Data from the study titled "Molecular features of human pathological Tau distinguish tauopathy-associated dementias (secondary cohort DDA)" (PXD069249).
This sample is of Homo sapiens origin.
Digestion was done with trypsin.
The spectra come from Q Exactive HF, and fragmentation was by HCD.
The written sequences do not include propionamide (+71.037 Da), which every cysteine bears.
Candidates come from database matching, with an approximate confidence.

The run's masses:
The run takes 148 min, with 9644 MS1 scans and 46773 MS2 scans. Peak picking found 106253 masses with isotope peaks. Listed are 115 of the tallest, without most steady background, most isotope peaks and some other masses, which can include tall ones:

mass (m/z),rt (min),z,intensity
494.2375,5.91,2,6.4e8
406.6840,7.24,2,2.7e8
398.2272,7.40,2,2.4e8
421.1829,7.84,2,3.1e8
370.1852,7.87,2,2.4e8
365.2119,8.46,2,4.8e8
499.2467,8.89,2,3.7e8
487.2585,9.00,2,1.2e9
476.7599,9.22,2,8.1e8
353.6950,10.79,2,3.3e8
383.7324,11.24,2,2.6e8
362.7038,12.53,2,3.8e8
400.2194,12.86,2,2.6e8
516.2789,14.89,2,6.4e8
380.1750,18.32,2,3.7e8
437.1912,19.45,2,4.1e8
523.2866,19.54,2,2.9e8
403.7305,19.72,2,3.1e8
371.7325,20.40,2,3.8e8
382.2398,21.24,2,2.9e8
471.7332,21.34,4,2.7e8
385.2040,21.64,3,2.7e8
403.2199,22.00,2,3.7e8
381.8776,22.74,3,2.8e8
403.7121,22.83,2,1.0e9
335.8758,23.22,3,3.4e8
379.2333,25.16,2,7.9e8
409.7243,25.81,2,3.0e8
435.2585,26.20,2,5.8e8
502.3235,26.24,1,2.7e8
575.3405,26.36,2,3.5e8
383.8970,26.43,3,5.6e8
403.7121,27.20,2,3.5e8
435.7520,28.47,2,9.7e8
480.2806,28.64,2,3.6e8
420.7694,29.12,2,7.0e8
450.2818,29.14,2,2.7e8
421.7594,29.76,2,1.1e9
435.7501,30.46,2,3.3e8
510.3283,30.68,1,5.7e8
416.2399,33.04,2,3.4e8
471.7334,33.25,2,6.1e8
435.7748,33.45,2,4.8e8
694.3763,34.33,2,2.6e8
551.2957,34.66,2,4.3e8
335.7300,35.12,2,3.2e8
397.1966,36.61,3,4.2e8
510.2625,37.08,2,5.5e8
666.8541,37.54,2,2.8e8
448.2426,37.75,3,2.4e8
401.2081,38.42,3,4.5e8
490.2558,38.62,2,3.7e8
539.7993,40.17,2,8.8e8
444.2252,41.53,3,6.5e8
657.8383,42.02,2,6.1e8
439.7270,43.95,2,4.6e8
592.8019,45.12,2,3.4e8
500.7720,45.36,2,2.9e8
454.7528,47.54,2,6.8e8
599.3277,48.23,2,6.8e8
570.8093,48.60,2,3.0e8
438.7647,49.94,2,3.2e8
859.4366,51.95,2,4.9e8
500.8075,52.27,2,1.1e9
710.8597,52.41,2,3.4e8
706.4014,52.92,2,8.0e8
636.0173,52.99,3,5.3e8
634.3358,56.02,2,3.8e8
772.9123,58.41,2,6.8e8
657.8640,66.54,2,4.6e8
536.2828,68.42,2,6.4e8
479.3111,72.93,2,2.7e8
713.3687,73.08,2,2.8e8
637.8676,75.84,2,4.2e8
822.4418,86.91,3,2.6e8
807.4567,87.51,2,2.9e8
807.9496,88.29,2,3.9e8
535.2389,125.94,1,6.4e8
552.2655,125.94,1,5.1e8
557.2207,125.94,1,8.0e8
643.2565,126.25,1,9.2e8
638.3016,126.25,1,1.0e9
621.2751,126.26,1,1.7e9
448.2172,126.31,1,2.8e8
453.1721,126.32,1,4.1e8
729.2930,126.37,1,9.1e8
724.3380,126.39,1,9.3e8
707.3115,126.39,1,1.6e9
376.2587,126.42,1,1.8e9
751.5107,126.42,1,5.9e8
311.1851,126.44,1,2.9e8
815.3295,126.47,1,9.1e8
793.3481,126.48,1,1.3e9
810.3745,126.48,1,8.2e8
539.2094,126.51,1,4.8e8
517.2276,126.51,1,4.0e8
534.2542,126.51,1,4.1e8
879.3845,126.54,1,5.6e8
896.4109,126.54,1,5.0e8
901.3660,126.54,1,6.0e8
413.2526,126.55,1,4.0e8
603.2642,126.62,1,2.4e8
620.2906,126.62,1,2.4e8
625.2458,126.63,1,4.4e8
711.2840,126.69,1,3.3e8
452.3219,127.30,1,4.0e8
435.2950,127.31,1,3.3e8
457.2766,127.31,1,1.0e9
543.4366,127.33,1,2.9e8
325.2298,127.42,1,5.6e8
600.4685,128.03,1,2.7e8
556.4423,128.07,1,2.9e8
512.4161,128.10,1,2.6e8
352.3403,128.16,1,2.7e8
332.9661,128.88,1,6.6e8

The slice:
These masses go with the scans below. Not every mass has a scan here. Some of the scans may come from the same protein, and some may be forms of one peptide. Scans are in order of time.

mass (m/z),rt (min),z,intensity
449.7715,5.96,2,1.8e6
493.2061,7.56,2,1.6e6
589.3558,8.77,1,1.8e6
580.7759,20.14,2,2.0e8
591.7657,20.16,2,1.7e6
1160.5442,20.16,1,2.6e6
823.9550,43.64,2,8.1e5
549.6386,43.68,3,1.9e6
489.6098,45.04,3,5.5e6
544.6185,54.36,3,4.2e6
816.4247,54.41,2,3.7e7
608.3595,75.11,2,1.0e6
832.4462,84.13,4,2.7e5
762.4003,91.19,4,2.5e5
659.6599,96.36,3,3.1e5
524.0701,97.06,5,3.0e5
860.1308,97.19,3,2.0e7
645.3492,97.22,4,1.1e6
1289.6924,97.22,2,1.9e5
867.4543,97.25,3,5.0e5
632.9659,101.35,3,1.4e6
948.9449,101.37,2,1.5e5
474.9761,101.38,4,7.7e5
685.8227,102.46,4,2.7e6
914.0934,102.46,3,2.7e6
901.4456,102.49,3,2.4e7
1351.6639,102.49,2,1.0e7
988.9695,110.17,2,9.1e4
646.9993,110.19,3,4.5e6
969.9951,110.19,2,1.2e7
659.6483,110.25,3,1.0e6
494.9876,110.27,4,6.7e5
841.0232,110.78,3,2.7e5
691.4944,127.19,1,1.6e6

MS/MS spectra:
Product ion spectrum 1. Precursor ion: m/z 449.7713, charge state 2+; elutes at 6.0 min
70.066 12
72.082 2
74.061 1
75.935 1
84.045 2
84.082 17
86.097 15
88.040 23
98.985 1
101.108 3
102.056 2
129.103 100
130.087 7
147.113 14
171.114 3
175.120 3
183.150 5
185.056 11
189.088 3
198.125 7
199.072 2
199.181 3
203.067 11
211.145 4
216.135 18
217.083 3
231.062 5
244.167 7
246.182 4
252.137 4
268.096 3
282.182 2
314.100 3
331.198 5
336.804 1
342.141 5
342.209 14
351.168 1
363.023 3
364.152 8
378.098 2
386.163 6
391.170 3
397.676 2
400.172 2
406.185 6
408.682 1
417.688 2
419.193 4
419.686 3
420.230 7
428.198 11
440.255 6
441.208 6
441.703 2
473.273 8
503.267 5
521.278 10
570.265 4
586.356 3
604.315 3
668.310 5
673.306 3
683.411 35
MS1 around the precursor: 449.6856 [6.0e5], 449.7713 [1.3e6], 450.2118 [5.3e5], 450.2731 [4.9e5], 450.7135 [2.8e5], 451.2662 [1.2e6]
Peak assignments: {"147.11": "y1", "244.17": "y2", "331.20": "y3", "473.27": "y5", "586.36": "y6", "683.41": "y7", "342.21": "y7^2", "216.14": "b2", "129.10": "y1-H2O", "130.09": "y1-NH3", "198.13": "b2-H2O", "282.18": "internal PLA", "440.26": "internal PLAAS", "70.07": "immonium P", "84.08": "immonium K-NH3", "86.10": "immonium L/I", "101.11": "immonium K"}
Match: SKPLAASPK (99%)

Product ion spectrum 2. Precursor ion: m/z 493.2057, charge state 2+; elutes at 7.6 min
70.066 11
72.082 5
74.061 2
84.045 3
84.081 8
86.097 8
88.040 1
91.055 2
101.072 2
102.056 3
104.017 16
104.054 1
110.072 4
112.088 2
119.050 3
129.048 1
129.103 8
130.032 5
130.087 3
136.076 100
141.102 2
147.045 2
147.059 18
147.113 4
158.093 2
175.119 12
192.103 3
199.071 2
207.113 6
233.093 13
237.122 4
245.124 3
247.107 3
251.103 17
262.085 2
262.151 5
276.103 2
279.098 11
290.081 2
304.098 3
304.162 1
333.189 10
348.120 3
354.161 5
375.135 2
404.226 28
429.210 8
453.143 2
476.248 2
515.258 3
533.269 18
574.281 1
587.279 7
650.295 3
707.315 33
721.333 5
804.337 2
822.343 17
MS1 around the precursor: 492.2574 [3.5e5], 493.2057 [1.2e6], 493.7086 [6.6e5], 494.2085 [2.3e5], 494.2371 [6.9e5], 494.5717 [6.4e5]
Peak assignments: {"175.12": "y1", "262.15": "y2", "333.19": "y3", "404.23": "y4", "533.27": "y5", "707.32": "y6", "354.16": "y6^2", "822.34": "y7", "279.10": "b2", "453.14": "b3", "158.09": "y1-NH3", "245.12": "y2-NH3", "515.26": "y5-H2O", "804.34": "y7-H2O", "251.10": "a2", "262.09": "internal DC-CO", "276.10": "internal CE-CO", "290.08": "internal DC", "304.10": "internal CE", "375.14": "internal CEA", "84.05": "immonium E-H2O", "88.04": "immonium D", "102.06": "immonium E", "112.09": "immonium R-NH3", "136.08": "immonium Y"}
Match: YDCEAASR (99%)

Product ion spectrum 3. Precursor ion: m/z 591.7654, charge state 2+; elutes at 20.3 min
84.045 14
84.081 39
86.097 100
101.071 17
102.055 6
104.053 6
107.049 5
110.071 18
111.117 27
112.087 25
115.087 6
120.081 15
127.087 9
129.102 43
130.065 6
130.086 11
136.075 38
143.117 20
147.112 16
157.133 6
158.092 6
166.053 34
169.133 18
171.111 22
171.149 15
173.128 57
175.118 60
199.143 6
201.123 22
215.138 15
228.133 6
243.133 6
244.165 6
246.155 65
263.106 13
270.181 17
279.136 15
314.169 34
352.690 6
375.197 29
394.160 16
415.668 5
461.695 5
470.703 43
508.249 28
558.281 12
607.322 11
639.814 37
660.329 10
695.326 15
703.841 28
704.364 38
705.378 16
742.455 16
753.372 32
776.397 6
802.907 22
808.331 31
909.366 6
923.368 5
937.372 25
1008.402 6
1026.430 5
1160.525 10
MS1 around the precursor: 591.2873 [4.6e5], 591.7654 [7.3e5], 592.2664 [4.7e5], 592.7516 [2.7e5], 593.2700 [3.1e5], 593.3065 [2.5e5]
Peak assignments: {"175.12": "y1", "246.16": "y2", "375.20": "y3", "660.33": "y6", "470.70": "y8^2", "243.13": "b2", "394.16": "b3", "808.33": "b7", "937.37": "b8", "1008.40": "b9", "158.09": "y1-NH3", "923.37": "y8-NH3", "461.70": "y8-H2O^2", "215.14": "a2", "84.05": "immonium E-H2O", "86.10": "immonium L/I", "102.06": "immonium E", "112.09": "immonium R-NH3"}
Match: IEEELGDEAR with a sodium ion in place of a proton (+21.982 Da) (unlocalised) (90%)

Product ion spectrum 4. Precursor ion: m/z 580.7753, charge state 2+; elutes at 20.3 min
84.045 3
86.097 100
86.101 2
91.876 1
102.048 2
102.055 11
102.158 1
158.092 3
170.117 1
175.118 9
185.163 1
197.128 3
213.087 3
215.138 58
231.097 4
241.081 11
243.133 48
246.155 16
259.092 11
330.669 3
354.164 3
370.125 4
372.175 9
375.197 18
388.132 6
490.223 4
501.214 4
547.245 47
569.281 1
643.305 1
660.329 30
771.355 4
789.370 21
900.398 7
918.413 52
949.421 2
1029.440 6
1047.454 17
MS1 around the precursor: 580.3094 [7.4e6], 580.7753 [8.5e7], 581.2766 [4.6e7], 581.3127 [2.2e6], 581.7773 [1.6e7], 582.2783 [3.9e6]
Compared with scan 3, this peptide measures about 21.98 Da lighter. Recurring here: scan 3's b2, y1, y2, y3 and y6. Shifted by that mass: scan 3's b3 to 372.18.
Peak assignments: {"175.12": "y1", "246.16": "y2", "375.20": "y3", "490.22": "y4", "547.25": "y5", "660.33": "y6", "330.67": "y6^2", "789.37": "y7", "918.41": "y8", "1047.45": "y9", "243.13": "b2", "372.18": "b3", "501.21": "b4", "158.09": "y1-NH3", "643.31": "y6-NH3", "771.36": "y7-H2O", "900.40": "y8-H2O", "1029.44": "y9-H2O", "354.16": "b3-H2O", "215.14": "a2", "231.10": "internal EE-CO", "241.08": "internal EE-H2O", "259.09": "internal EE", "370.13": "internal EEE-H2O", "388.13": "internal EEE", "84.05": "immonium E-H2O", "86.10": "immonium L/I", "102.06": "immonium E"}
Match: IEEELGDEAR (99%)

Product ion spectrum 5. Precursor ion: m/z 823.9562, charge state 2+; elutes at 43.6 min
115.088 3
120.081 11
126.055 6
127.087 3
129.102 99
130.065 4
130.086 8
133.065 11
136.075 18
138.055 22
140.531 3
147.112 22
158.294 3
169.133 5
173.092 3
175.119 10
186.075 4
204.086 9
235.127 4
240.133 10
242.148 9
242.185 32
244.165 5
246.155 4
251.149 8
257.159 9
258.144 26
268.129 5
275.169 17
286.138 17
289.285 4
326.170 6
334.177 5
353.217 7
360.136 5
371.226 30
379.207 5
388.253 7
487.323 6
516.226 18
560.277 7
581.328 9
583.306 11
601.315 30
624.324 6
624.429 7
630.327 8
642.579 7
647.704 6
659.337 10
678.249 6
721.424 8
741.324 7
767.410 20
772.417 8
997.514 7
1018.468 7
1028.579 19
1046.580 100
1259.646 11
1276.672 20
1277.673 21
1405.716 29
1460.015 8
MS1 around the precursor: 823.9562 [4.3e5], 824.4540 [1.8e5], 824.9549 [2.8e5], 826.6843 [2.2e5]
Peak assignments: {"147.11": "y1", "275.17": "y2", "388.25": "y3", "487.32": "y4", "721.42": "y6", "1046.58": "y9", "1276.67": "y11", "1405.72": "y12", "767.41": "y13^2", "242.19": "b2", "371.23": "b3", "601.32": "b5", "997.51": "b9", "1259.65": "b11", "630.33": "b11^2", "129.10": "y1-H2O", "130.09": "y1-NH3", "257.16": "y2-H2O", "258.14": "y2-NH3", "1028.58": "y9-H2O", "353.22": "b3-H2O", "583.31": "b5-H2O", "242.15": "internal IQ", "326.17": "internal EPV", "334.18": "internal AYV", "360.14": "internal ETE", "659.34": "internal PVEAYV", "136.08": "immonium Y", "1277.67": "y11+i"}
Match: LKETEPVEAYVIQK (99%)

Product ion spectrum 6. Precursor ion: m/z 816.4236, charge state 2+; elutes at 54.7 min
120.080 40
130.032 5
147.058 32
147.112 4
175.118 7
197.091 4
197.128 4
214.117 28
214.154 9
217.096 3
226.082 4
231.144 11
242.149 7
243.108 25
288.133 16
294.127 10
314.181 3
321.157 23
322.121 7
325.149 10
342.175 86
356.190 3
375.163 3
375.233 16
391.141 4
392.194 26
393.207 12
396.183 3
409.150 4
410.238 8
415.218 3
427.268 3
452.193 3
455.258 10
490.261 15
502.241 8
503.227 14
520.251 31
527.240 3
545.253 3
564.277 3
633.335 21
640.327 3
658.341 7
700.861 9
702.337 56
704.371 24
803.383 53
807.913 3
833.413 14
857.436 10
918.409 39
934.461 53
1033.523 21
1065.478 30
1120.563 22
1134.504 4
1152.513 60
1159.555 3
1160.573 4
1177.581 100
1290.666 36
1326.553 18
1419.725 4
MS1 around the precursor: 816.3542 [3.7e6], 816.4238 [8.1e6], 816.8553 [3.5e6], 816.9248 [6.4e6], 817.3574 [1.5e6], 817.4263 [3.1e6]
Peak assignments: {"147.11": "y1", "321.16": "y2", "392.19": "y3", "520.25": "y4", "633.34": "y5", "704.37": "y6", "833.41": "y7", "934.46": "y8", "1033.52": "y9", "1120.56": "y10", "1177.58": "y11", "1290.67": "y12", "214.12": "b2", "342.18": "b3", "455.26": "b4", "375.16": "y3-NH3", "502.24": "y4-H2O", "503.23": "y4-NH3", "700.86": "y13-H2O^2", "197.09": "b2-NH3", "325.15": "b3-NH3", "314.18": "a3", "807.91": "parent-NH3^2", "214.15": "internal QI-CO", "242.15": "internal QI", "243.11": "internal NQ", "356.19": "internal NQI", "415.22": "internal TEAI"}
Match: VNQIGSVTEAIQACK (99%)

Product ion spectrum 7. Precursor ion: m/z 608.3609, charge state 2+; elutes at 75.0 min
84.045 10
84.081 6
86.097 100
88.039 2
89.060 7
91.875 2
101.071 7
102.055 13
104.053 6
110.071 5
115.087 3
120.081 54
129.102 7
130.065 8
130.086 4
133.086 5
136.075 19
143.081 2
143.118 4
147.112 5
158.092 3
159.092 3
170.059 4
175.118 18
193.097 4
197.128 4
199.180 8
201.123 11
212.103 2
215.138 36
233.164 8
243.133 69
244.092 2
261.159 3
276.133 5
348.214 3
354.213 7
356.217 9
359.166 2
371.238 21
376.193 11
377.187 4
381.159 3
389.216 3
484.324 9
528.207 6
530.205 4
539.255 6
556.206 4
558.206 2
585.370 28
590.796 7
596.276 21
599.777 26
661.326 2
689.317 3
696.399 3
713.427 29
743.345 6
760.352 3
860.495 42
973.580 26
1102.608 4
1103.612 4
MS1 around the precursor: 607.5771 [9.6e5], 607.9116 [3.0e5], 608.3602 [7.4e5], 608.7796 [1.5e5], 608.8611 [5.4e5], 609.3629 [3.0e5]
Peak assignments: {"175.12": "y1", "371.24": "y3", "484.32": "y4", "585.37": "y5", "713.43": "y6", "860.50": "y7", "973.58": "y8", "243.13": "b2", "356.22": "b3", "158.09": "y1-NH3", "354.21": "y3-NH3", "696.40": "y6-NH3", "348.21": "y6-H2O^2", "215.14": "a2", "197.13": "internal PV", "233.16": "internal IF-CO", "261.16": "internal IF", "276.13": "internal FQ", "389.22": "internal IFQ", "84.05": "immonium E-H2O", "86.10": "immonium L/I", "101.07": "immonium Q", "102.06": "immonium E", "120.08": "immonium F"}
Match: IEIFQTLPVR (99%)

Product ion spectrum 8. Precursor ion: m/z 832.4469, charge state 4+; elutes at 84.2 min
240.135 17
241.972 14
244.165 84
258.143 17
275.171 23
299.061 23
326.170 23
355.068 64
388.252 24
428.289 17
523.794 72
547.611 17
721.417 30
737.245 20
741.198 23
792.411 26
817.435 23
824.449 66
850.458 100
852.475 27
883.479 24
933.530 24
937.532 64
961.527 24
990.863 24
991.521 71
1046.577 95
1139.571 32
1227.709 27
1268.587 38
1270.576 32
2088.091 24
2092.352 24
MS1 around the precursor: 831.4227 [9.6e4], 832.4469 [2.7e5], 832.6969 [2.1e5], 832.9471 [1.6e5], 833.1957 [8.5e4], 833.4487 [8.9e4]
Against scan 5, this peptide measures about 1679.86 Da heavier. The peaks in common include that scan's y2, y3, y6 and y9.
Peak assignments: {"275.17": "y2", "388.25": "y3", "244.17": "y4^2", "721.42": "y6", "850.46": "y7", "1046.58": "y9", "523.79": "y9^2", "990.86": "y25^3", "824.45": "b7", "937.53": "b8", "961.53": "b16^2", "258.14": "y2-NH3", "326.17": "internal EPV"}
Match: DIKPQLELIEDEEKLKETEPVEAYVIQK (90%)

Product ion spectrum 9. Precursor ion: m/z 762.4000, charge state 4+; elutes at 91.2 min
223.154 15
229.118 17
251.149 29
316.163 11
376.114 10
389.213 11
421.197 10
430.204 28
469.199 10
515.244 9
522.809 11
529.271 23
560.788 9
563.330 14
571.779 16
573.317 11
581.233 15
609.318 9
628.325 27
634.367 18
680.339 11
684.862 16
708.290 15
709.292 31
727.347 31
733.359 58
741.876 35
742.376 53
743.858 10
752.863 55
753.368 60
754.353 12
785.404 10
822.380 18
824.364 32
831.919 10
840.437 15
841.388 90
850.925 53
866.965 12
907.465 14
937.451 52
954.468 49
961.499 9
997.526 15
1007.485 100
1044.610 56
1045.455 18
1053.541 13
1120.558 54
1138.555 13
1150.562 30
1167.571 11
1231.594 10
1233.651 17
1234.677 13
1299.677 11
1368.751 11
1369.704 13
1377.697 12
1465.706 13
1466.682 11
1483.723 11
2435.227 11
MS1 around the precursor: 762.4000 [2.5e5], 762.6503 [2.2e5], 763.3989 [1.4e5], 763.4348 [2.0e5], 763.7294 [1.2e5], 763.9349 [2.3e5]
Peak assignments: no ion series assigned
Match: not identified

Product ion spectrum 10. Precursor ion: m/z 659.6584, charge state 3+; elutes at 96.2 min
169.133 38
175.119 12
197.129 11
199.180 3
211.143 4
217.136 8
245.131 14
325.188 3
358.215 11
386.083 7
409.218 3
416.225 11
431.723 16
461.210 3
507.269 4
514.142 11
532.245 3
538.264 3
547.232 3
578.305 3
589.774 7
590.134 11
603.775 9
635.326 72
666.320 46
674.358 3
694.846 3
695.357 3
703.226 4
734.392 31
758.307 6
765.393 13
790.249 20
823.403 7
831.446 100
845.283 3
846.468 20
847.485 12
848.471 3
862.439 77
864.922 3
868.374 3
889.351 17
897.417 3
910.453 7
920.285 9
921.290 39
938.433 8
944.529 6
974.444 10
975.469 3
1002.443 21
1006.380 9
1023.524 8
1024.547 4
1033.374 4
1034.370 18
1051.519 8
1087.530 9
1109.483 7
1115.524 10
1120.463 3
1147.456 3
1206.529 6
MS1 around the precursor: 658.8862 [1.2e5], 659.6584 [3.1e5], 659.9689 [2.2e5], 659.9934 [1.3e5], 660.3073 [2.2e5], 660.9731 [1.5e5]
Peak assignments: {"175.12": "y1", "409.22": "y3", "538.26": "y4", "666.32": "y6", "765.39": "y7", "862.44": "y8", "431.72": "y8^2", "823.40": "y14^2", "758.31": "b6", "889.35": "b7", "1002.44": "b8", "1115.52": "b9", "938.43": "b8-CH4SO", "1051.52": "b9-CH4SO", "974.44": "a8", "1087.53": "a9", "325.19": "internal PVGA", "358.22": "internal MIL"}
Match: LAM(+15.99)QEFMILPVGAESFR, carrying a sodium ion in place of a proton (+21.982 Da) at an undetermined site (85%)

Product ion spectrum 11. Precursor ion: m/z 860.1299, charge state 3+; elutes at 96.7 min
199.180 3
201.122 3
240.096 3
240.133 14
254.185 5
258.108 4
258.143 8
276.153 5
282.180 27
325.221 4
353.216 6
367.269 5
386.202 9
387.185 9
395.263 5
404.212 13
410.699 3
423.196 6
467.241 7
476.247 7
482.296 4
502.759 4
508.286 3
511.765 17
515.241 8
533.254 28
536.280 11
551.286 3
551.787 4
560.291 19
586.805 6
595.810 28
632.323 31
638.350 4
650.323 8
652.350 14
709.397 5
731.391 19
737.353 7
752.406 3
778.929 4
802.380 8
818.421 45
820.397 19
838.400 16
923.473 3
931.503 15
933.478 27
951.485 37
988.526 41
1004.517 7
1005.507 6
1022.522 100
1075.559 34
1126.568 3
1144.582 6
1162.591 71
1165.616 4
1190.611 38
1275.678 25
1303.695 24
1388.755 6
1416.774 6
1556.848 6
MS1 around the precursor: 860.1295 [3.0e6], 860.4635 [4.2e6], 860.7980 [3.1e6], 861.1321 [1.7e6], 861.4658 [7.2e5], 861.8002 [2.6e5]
Peak assignments: {"276.15": "y2", "404.21": "y3", "533.25": "y4", "632.32": "y5", "731.39": "y6", "818.42": "y7", "931.50": "y8", "988.53": "y9", "1075.56": "y10", "1162.59": "y11", "1275.68": "y12", "1388.76": "y13", "1556.85": "y15", "778.93": "y15^2", "423.20": "b4", "536.28": "b5", "650.32": "b6", "737.35": "b7", "838.40": "b8", "951.49": "b9", "476.25": "b9^2", "1022.52": "b10", "511.77": "b10^2", "560.29": "b11^2", "1190.61": "b12", "595.81": "b12^2", "1303.70": "b13", "652.35": "b13^2", "1416.77": "b14", "752.41": "b15^2", "386.20": "y3-H2O", "387.19": "y3-NH3", "515.24": "y4-H2O", "1144.58": "y11-H2O", "820.40": "b8-H2O", "410.70": "b8-H2O^2", "933.48": "b9-H2O", "467.24": "b9-H2O^2", "1004.52": "b10-H2O", "502.76": "b10-H2O^2", "551.29": "b11-H2O^2", "586.81": "b12-H2O^2", "258.14": "a3", "508.29": "a5", "201.12": "internal IS", "240.10": "internal EQ-H2O", "240.13": "internal APA", "258.11": "internal EQ", "282.18": "internal IAP", "353.22": "internal IAPA", "395.26": "internal PALI", "482.30": "internal PALIS", "551.79": "b11-H2O^2+i"}
Match: AVDHINSTIAPALISSGLSVVEQEK (99%)

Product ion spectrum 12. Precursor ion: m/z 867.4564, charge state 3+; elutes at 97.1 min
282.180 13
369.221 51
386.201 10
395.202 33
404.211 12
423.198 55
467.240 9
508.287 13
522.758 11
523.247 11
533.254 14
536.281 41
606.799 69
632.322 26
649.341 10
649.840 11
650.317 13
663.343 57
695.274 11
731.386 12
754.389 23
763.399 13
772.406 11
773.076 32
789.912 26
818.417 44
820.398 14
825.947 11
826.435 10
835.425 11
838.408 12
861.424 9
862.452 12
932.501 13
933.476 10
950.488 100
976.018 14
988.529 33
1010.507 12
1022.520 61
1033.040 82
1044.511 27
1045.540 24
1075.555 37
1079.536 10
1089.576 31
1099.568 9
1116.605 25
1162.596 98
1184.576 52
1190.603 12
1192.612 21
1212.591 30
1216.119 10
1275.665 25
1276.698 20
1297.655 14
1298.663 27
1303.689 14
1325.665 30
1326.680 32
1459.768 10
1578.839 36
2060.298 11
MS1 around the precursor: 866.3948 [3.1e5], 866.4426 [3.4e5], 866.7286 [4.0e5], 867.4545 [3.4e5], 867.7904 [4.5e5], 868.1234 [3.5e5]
Peak assignments: no ion series assigned
Match: no reliable match

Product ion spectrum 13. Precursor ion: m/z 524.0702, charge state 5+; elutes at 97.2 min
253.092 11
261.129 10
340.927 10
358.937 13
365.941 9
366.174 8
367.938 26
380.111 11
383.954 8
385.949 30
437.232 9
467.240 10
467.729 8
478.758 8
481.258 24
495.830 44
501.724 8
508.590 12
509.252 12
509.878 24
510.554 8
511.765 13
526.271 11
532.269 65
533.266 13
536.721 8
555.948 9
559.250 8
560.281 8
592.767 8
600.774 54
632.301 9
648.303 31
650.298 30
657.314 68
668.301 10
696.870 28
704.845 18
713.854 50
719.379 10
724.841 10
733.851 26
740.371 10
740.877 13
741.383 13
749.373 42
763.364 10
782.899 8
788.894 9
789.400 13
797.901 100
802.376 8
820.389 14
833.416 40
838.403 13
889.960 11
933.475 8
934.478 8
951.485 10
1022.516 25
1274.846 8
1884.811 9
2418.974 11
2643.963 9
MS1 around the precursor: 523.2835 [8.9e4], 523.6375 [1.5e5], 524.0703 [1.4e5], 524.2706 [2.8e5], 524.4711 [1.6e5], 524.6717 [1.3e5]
Peak assignments: {"600.77": "y11^2", "657.31": "y12^2", "713.85": "y13^2", "749.37": "y14^2", "797.90": "y15^2", "833.42": "y16^2", "889.96": "y17^2", "838.40": "b8", "951.49": "b9", "1022.52": "b10", "511.77": "b10^2", "648.30": "y12-H2O^2", "704.85": "y13-H2O^2", "740.37": "y14-H2O^2", "788.89": "y15-H2O^2", "820.39": "b8-H2O", "933.48": "b9-H2O", "467.24": "b9-H2O^2", "467.73": "b9-NH3^2", "253.09": "internal DH", "366.17": "internal DHI", "740.88": "y14-H2O^2+i", "741.38": "y14-H2O^2+2i", "789.40": "y15-H2O^2+i", "934.48": "b9-H2O+i"}
Match: AVDHINSTIAPALISSGLSVVEQEK and a calcium ion in place of two protons (+37.947 Da), position not fixed by the fragments (40%)

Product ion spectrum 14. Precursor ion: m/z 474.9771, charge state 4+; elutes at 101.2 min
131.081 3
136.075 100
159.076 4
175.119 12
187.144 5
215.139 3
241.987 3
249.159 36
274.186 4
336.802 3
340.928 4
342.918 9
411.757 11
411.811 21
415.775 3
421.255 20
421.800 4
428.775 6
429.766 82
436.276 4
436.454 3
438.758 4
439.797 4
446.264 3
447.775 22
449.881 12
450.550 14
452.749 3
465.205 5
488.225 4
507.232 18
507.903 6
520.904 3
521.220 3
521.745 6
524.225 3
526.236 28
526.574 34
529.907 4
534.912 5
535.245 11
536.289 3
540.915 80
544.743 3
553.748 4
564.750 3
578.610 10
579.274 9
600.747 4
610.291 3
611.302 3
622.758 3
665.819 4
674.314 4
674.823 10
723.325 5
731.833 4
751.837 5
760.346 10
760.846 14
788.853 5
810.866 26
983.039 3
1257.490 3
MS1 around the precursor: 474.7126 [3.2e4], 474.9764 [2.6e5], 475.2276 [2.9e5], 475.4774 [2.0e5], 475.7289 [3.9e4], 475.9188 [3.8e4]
Peak assignments: {"175.12": "y1", "274.19": "y2", "421.26": "y3", "553.75": "y9^2", "610.29": "y10^2", "674.31": "y11^2", "731.83": "y12^2", "760.35": "y13^2", "810.87": "y14^2", "544.74": "y9-H2O^2", "665.82": "y11-NH3^2", "723.33": "y12-NH3^2", "751.84": "y13-NH3^2", "249.16": "a2", "136.08": "immonium Y", "760.85": "y13^2+i"}
Match: YITGDQLGALYQDFVR with a potassium ion in place of a proton (+37.956 Da) (unlocalised) (90%)

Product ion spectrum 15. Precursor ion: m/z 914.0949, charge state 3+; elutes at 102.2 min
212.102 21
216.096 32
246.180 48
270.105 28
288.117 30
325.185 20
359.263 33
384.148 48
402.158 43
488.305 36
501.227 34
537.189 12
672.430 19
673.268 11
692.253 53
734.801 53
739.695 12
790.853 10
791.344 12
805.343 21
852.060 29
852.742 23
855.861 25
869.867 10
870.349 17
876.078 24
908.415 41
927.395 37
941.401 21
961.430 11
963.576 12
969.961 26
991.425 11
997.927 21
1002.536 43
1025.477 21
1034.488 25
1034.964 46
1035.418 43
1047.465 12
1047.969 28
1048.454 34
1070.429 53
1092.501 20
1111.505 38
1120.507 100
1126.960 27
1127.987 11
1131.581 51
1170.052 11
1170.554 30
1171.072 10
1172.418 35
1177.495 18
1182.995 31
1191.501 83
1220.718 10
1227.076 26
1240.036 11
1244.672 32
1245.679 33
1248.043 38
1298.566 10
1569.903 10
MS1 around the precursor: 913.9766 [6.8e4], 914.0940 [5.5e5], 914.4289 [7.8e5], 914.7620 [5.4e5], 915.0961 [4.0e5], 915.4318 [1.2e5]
Peak assignments: {"246.18": "y2", "359.26": "y3", "488.31": "y4", "672.43": "y6", "1002.54": "y9", "1131.58": "y10", "1244.67": "y11", "1034.49": "y19^2", "1170.05": "y22^2", "1227.08": "y23^2", "288.12": "b3", "402.16": "b4", "501.23": "b5", "673.27": "b7", "1172.42": "b12", "270.11": "b3-H2O", "384.15": "b4-H2O", "908.42": "parent-NH3^3", "212.10": "internal PN", "216.10": "internal TN", "325.19": "internal PNI", "1170.55": "y22^2+i", "1245.68": "y11+i"}
Match: DATNVGDEGGFAPNILENSEALELVK with a potassium ion in place of a proton (+37.956 Da); the site is not settled (40%)

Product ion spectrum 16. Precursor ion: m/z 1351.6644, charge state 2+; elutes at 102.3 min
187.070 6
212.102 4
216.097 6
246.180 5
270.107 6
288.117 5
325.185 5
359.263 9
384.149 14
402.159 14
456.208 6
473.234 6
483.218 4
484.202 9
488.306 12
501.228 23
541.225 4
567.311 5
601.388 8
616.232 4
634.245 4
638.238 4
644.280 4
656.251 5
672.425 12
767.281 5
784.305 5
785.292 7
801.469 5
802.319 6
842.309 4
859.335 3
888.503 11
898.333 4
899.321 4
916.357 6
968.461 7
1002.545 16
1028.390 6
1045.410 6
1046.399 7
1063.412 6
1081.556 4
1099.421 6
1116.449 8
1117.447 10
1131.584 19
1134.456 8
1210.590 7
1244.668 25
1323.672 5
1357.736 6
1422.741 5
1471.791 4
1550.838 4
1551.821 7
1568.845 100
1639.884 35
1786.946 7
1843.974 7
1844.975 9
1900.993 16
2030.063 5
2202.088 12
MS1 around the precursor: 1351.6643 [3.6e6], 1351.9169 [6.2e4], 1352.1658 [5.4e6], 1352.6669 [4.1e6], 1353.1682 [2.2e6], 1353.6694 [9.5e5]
Peak assignments: {"246.18": "y2", "359.26": "y3", "488.31": "y4", "601.39": "y5", "672.43": "y6", "801.47": "y7", "888.50": "y8", "1002.55": "y9", "1131.58": "y10", "1244.67": "y11", "1357.74": "y12", "1471.79": "y13", "1568.85": "y14", "1639.88": "y15", "1786.95": "y16", "1843.97": "y17", "1900.99": "y18", "2202.09": "y21", "187.07": "b2", "288.12": "b3", "402.16": "b4", "501.23": "b5", "802.32": "b8", "859.34": "b9", "916.36": "b10", "1134.46": "b12", "1550.84": "y14-H2O", "1551.82": "y14-NH3", "270.11": "b3-H2O", "384.15": "b4-H2O", "483.22": "b5-H2O", "484.20": "b5-NH3", "541.23": "b6-NH3", "656.25": "b7-NH3", "784.31": "b8-H2O", "785.29": "b8-NH3", "842.31": "b9-NH3", "1045.41": "b11-H2O", "1046.40": "b11-NH3", "1116.45": "b12-H2O", "1117.45": "b12-NH3", "473.23": "a5", "212.10": "internal PN", "216.10": "internal TN", "325.19": "internal PNI", "567.31": "internal PNILE", "1844.98": "y17+i"}
Match: DATNVGDEGGFAPNILENSEALELVK (99%)

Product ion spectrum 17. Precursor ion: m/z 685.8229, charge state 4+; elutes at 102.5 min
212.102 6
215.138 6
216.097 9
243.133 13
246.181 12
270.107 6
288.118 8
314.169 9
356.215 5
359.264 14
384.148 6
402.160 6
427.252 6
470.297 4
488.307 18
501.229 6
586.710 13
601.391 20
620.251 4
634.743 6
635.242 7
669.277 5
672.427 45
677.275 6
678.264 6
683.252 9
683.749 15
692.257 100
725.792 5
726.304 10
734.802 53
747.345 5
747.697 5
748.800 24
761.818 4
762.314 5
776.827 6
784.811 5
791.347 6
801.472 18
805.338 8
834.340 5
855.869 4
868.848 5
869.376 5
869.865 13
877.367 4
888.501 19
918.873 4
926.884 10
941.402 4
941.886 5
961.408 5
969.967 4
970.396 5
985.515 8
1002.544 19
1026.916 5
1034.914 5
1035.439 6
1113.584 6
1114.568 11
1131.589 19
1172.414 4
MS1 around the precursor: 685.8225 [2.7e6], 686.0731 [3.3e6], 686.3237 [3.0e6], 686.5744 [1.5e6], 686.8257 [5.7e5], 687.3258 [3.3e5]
Compared with scan 16, the neutral mass is about 37.95 Da heavier. Shared peaks include that scan's y3, y4, y5, y6, y7, y8, y9 and y10. Moved by the same mass: that scan's b12 to 1172.41.
Peak assignments: {"246.18": "y2", "359.26": "y3", "488.31": "y4", "601.39": "y5", "672.43": "y6", "801.47": "y7", "888.50": "y8", "1002.54": "y9", "1131.59": "y10", "288.12": "b3", "402.16": "b4", "501.23": "b5", "1172.41": "b12", "470.30": "y4-H2O", "985.52": "y9-NH3", "1113.58": "y10-H2O", "1114.57": "y10-NH3", "270.11": "b3-H2O", "384.15": "b4-H2O", "314.17": "internal EAL", "356.22": "internal ILE", "427.25": "internal ALEL"}
Match: DATNVGDEGGFAPNILENSEALELVK plus a potassium ion in place of a proton (+37.956 Da), site not determined (90%)

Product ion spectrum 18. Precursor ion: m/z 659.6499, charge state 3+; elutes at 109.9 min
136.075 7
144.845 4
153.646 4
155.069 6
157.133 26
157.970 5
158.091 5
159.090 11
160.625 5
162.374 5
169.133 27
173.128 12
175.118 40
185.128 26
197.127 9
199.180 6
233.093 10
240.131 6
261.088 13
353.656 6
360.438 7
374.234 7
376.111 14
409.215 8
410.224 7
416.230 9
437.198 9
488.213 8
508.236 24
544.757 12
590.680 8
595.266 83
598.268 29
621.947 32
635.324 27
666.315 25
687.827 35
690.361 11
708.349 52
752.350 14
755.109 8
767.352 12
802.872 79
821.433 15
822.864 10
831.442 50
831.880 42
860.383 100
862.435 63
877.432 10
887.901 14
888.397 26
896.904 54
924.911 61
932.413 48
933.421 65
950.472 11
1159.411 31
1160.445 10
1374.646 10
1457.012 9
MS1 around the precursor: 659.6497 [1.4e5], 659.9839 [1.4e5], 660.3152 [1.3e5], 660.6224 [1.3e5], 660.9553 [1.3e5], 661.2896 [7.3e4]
Peak assignments: {"175.12": "y1", "409.22": "y3", "666.32": "y6", "862.44": "y8", "767.35": "y13^2", "896.90": "y15^2", "598.27": "y15^3", "932.41": "y16^2", "621.95": "y16^3", "185.13": "b2", "158.09": "y1-NH3", "822.86": "y14-NH3^2", "887.90": "y15-H2O^2", "888.40": "y15-NH3^2", "157.13": "a2"}
Match: LAMQEFMILPVGAESFR and a potassium ion in place of a proton (+37.956 Da), position not fixed by the fragments (40%)

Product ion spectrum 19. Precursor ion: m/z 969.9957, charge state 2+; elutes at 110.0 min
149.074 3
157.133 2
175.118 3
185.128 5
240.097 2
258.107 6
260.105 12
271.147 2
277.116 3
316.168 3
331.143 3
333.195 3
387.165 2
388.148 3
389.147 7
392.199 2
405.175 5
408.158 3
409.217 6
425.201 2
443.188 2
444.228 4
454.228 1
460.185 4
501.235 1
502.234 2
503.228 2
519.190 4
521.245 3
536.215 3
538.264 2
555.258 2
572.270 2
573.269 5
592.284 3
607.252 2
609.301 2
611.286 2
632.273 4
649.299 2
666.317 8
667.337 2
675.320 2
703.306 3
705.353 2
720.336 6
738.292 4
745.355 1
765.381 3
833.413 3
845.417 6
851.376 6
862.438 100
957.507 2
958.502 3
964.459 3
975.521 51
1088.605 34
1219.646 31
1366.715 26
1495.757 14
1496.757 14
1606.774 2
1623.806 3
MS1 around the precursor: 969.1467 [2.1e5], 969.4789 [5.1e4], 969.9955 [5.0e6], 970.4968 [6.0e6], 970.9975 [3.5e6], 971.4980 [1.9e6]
Against scan 10, the neutral mass is about 37.98 Da lighter. Shared peaks include that scan's y1, y3, y4, y6, y7 and y8. Moved by the same mass: that scan's b6 to 720.34, b7 to 851.38, b8 to 964.46.
Peak assignments: {"175.12": "y1", "409.22": "y3", "538.26": "y4", "609.30": "y5", "666.32": "y6", "765.38": "y7", "862.44": "y8", "975.52": "y9", "1088.61": "y10", "1219.65": "y11", "1366.72": "y12", "1495.76": "y13", "1623.81": "y14", "185.13": "b2", "316.17": "b3", "444.23": "b4", "573.27": "b5", "720.34": "b6", "851.38": "b7", "964.46": "b8", "845.42": "y8-NH3", "957.51": "y9-H2O", "958.50": "y9-NH3", "1606.77": "y14-NH3", "555.26": "b5-H2O", "703.31": "b6-NH3", "157.13": "a2", "240.10": "internal QE-H2O", "258.11": "internal QE", "260.11": "internal MQ", "277.12": "internal EF", "331.14": "internal AMQ", "387.17": "internal QEF-H2O", "389.15": "internal MQE", "392.20": "internal FMI", "405.18": "internal QEF", "408.16": "internal EFM", "454.23": "internal PVGAE", "460.19": "internal AMQE", "521.25": "internal EFMI", "536.22": "internal MQEF", "1496.76": "y13+i"}
Match: LAMQEFMILPVGAESFR (99%)

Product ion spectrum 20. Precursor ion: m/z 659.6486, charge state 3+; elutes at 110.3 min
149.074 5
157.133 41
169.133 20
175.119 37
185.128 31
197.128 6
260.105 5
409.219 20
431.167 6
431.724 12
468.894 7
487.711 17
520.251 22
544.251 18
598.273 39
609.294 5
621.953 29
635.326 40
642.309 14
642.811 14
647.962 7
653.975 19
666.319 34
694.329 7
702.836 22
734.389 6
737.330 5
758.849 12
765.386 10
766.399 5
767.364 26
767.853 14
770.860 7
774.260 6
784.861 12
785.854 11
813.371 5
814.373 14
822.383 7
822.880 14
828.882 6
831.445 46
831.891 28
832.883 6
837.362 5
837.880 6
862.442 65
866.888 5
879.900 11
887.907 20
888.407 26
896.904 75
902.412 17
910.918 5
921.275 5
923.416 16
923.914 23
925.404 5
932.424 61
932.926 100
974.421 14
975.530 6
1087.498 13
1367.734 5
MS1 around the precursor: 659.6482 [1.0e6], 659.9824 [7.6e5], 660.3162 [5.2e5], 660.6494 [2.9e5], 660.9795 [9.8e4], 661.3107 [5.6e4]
Compared with scan 19, the neutral mass is about 37.95 Da heavier. Recurring here: that scan's b2, y1, y3, y5, y6, y7, y8 and y9.
Peak assignments: {"175.12": "y1", "409.22": "y3", "609.29": "y5", "666.32": "y6", "765.39": "y7", "862.44": "y8", "431.72": "y8^2", "975.53": "y9", "767.36": "y13^2", "896.90": "y15^2", "598.27": "y15^3", "932.42": "y16^2", "621.95": "y16^3", "185.13": "b2", "520.25": "y4-H2O", "758.85": "y13-NH3^2", "822.38": "y14-H2O^2", "822.88": "y14-NH3^2", "887.91": "y15-H2O^2", "923.42": "y16-H2O^2", "923.91": "y16-NH3^2", "157.13": "a2", "653.98": "parent-NH3^3", "169.13": "internal PV-CO", "197.13": "internal PV", "260.11": "internal MQ", "888.41": "y15-H2O^2+i", "932.93": "y16^2+i"}
Match: LAMQEFMILPVGAESFR plus a calcium ion in place of two protons (+37.947 Da), site not determined (90%)

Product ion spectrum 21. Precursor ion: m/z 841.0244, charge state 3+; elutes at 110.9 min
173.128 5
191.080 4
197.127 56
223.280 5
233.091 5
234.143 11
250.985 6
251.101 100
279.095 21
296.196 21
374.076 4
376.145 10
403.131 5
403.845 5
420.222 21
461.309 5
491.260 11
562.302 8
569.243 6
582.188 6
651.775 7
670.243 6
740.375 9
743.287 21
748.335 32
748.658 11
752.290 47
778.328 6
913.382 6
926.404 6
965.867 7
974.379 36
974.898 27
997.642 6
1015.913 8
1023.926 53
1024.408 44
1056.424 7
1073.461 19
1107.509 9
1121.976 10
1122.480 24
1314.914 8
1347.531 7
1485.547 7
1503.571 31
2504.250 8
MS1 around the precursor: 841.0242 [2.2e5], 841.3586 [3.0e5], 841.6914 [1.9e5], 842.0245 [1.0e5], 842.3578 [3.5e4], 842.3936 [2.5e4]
Peak assignments: {"234.14": "y2", "420.22": "y3", "491.26": "y4", "562.30": "y5", "1503.57": "y12", "752.29": "y12^2", "974.38": "y16^2", "1023.93": "y17^2", "1073.46": "y18^2", "1121.98": "y19^2", "279.10": "b2", "376.15": "b3", "1485.55": "y12-H2O", "743.29": "y12-H2O^2", "965.87": "y16-NH3^2", "251.10": "a2", "197.13": "internal PV", "296.20": "internal PVV", "1122.48": "y19^2+i"}
Match: DYPVVSIEDPFDQDDWAAWSK plus a potassium ion in place of a proton (+37.956 Da), site not determined (40%)

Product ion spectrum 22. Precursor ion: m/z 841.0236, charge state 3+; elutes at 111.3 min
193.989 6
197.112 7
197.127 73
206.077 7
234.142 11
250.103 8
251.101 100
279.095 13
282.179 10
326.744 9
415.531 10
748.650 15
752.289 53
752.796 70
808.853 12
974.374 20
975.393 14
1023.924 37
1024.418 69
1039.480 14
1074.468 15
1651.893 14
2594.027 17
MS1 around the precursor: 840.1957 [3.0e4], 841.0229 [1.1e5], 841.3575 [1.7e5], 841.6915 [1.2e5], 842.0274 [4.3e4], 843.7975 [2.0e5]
Peak assignments: {"234.14": "y2", "752.29": "y12^2", "974.37": "y16^2", "279.10": "b2", "251.10": "a2", "752.80": "y12^2+i"}
Match: DYPVVSIEDPFDQDDWAAWSK with a calcium ion in place of two protons (+37.947 Da); the site is not settled (40%)

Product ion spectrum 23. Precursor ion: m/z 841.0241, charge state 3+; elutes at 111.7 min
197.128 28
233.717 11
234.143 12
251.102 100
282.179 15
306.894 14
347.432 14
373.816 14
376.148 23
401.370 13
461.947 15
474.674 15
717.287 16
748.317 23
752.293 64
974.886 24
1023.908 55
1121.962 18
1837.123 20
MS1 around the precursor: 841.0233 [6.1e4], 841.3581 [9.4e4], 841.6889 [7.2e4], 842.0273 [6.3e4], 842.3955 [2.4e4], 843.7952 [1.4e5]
Peak assignments: {"234.14": "y2", "752.29": "y12^2", "1023.91": "y17^2", "1121.96": "y19^2", "748.32": "y19^3", "376.15": "b3", "251.10": "a2", "197.13": "internal PV"}
Match: DYPVVSIEDPFDQDDWAAWSK + a calcium ion in place of two protons (+37.947 Da) (site open) (40%)

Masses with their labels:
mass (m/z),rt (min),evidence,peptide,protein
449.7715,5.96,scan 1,SKPLAASPK,MAP1B
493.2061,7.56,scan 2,YDCEAASR,NCAM2
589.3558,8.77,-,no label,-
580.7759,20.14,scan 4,IEEELGDEAR,ENO2
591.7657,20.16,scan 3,"IEEELGDEAR and a sodium ion in place of a proton (+21.982 Da), position not fixed by the fragments",ENO2
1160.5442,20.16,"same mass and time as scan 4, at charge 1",IEEELGDEAR,ENO2
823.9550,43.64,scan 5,LKETEPVEAYVIQK,MAP1B
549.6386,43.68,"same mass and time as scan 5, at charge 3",LKETEPVEAYVIQK,MAP1B
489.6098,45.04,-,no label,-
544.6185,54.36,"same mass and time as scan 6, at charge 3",VNQIGSVTEAIQACK,ENO2
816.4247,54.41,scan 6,VNQIGSVTEAIQACK,ENO2
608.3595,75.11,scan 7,IEIFQTLPVR,NCAM2
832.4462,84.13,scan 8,DIKPQLELIEDEEKLKETEPVEAYVIQK,MAP1B
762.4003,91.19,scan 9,no label,-
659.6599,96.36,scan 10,"LAM(+15.99)QEFMILPVGAESFR and a sodium ion in place of a proton (+21.982 Da), position not fixed by the fragments",ENO2
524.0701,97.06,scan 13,"AVDHINSTIAPALISSGLSVVEQEK, carrying a calcium ion in place of two protons (+37.947 Da) at an undetermined site (only a guess)","ENO2, if the peptide is right"
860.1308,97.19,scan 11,AVDHINSTIAPALISSGLSVVEQEK,ENO2
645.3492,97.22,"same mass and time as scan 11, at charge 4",AVDHINSTIAPALISSGLSVVEQEK,ENO2
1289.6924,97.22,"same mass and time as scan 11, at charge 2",AVDHINSTIAPALISSGLSVVEQEK,ENO2
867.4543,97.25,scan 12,no label,-
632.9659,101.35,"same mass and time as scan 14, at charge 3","YITGDQLGALYQDFVR plus a potassium ion in place of a proton (+37.956 Da), site not determined",ENO2
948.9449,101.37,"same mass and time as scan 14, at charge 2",YITGDQLGALYQDFVR + a potassium ion in place of a proton (+37.956 Da) (site open),ENO2
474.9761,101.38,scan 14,"YITGDQLGALYQDFVR, carrying a potassium ion in place of a proton (+37.956 Da) at an undetermined site",ENO2
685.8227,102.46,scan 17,"DATNVGDEGGFAPNILENSEALELVK, carrying a potassium ion in place of a proton (+37.956 Da) at an undetermined site",ENO2
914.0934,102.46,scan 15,"DATNVGDEGGFAPNILENSEALELVK plus a potassium ion in place of a proton (+37.956 Da), site not determined (only a guess)","ENO2, if the peptide is right"
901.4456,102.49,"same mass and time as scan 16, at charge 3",DATNVGDEGGFAPNILENSEALELVK,ENO2
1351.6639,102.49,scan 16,DATNVGDEGGFAPNILENSEALELVK,ENO2
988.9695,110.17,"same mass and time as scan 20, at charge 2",LAMQEFMILPVGAESFR with a calcium ion in place of two protons (+37.947 Da); the site is not settled,ENO2
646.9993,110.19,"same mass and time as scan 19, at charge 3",LAMQEFMILPVGAESFR,ENO2
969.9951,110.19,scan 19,LAMQEFMILPVGAESFR,ENO2
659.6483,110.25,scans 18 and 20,LAMQEFMILPVGAESFR + a calcium ion in place of two protons (+37.947 Da) (site open),ENO2
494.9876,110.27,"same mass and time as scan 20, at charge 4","LAMQEFMILPVGAESFR plus a calcium ion in place of two protons (+37.947 Da), site not determined",ENO2
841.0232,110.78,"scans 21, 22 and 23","DYPVVSIEDPFDQDDWAAWSK, carrying a potassium ion in place of a proton (+37.956 Da) at an undetermined site (only a guess)","ENO2, if the peptide is right"
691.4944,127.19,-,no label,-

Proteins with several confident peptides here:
- Scans 1, 5 and 8: 3 peptides of Microtubule-associated protein 1B (MAP1B, P46821). These scans cover residues 853-880 and 2265-2273 of its 2468 residues.
- Scans 2 and 7: 2 peptides of Neural cell adhesion molecule 2 (NCAM2, O15394). These scans cover residues 378-385 and 583-592 of its 837 residues.
- Scans 3, 4, 6, 10, 11, 14, 16, 17, 19 and 20: 6 peptides of Gamma-enolase (ENO2, P09104). These scans cover residues 65-89, 163-179, 203-228, 270-285, 344-358 and 413-422 of its 434 residues. Scans 13, 15, 18, 21, 22 and 23 may belong here too.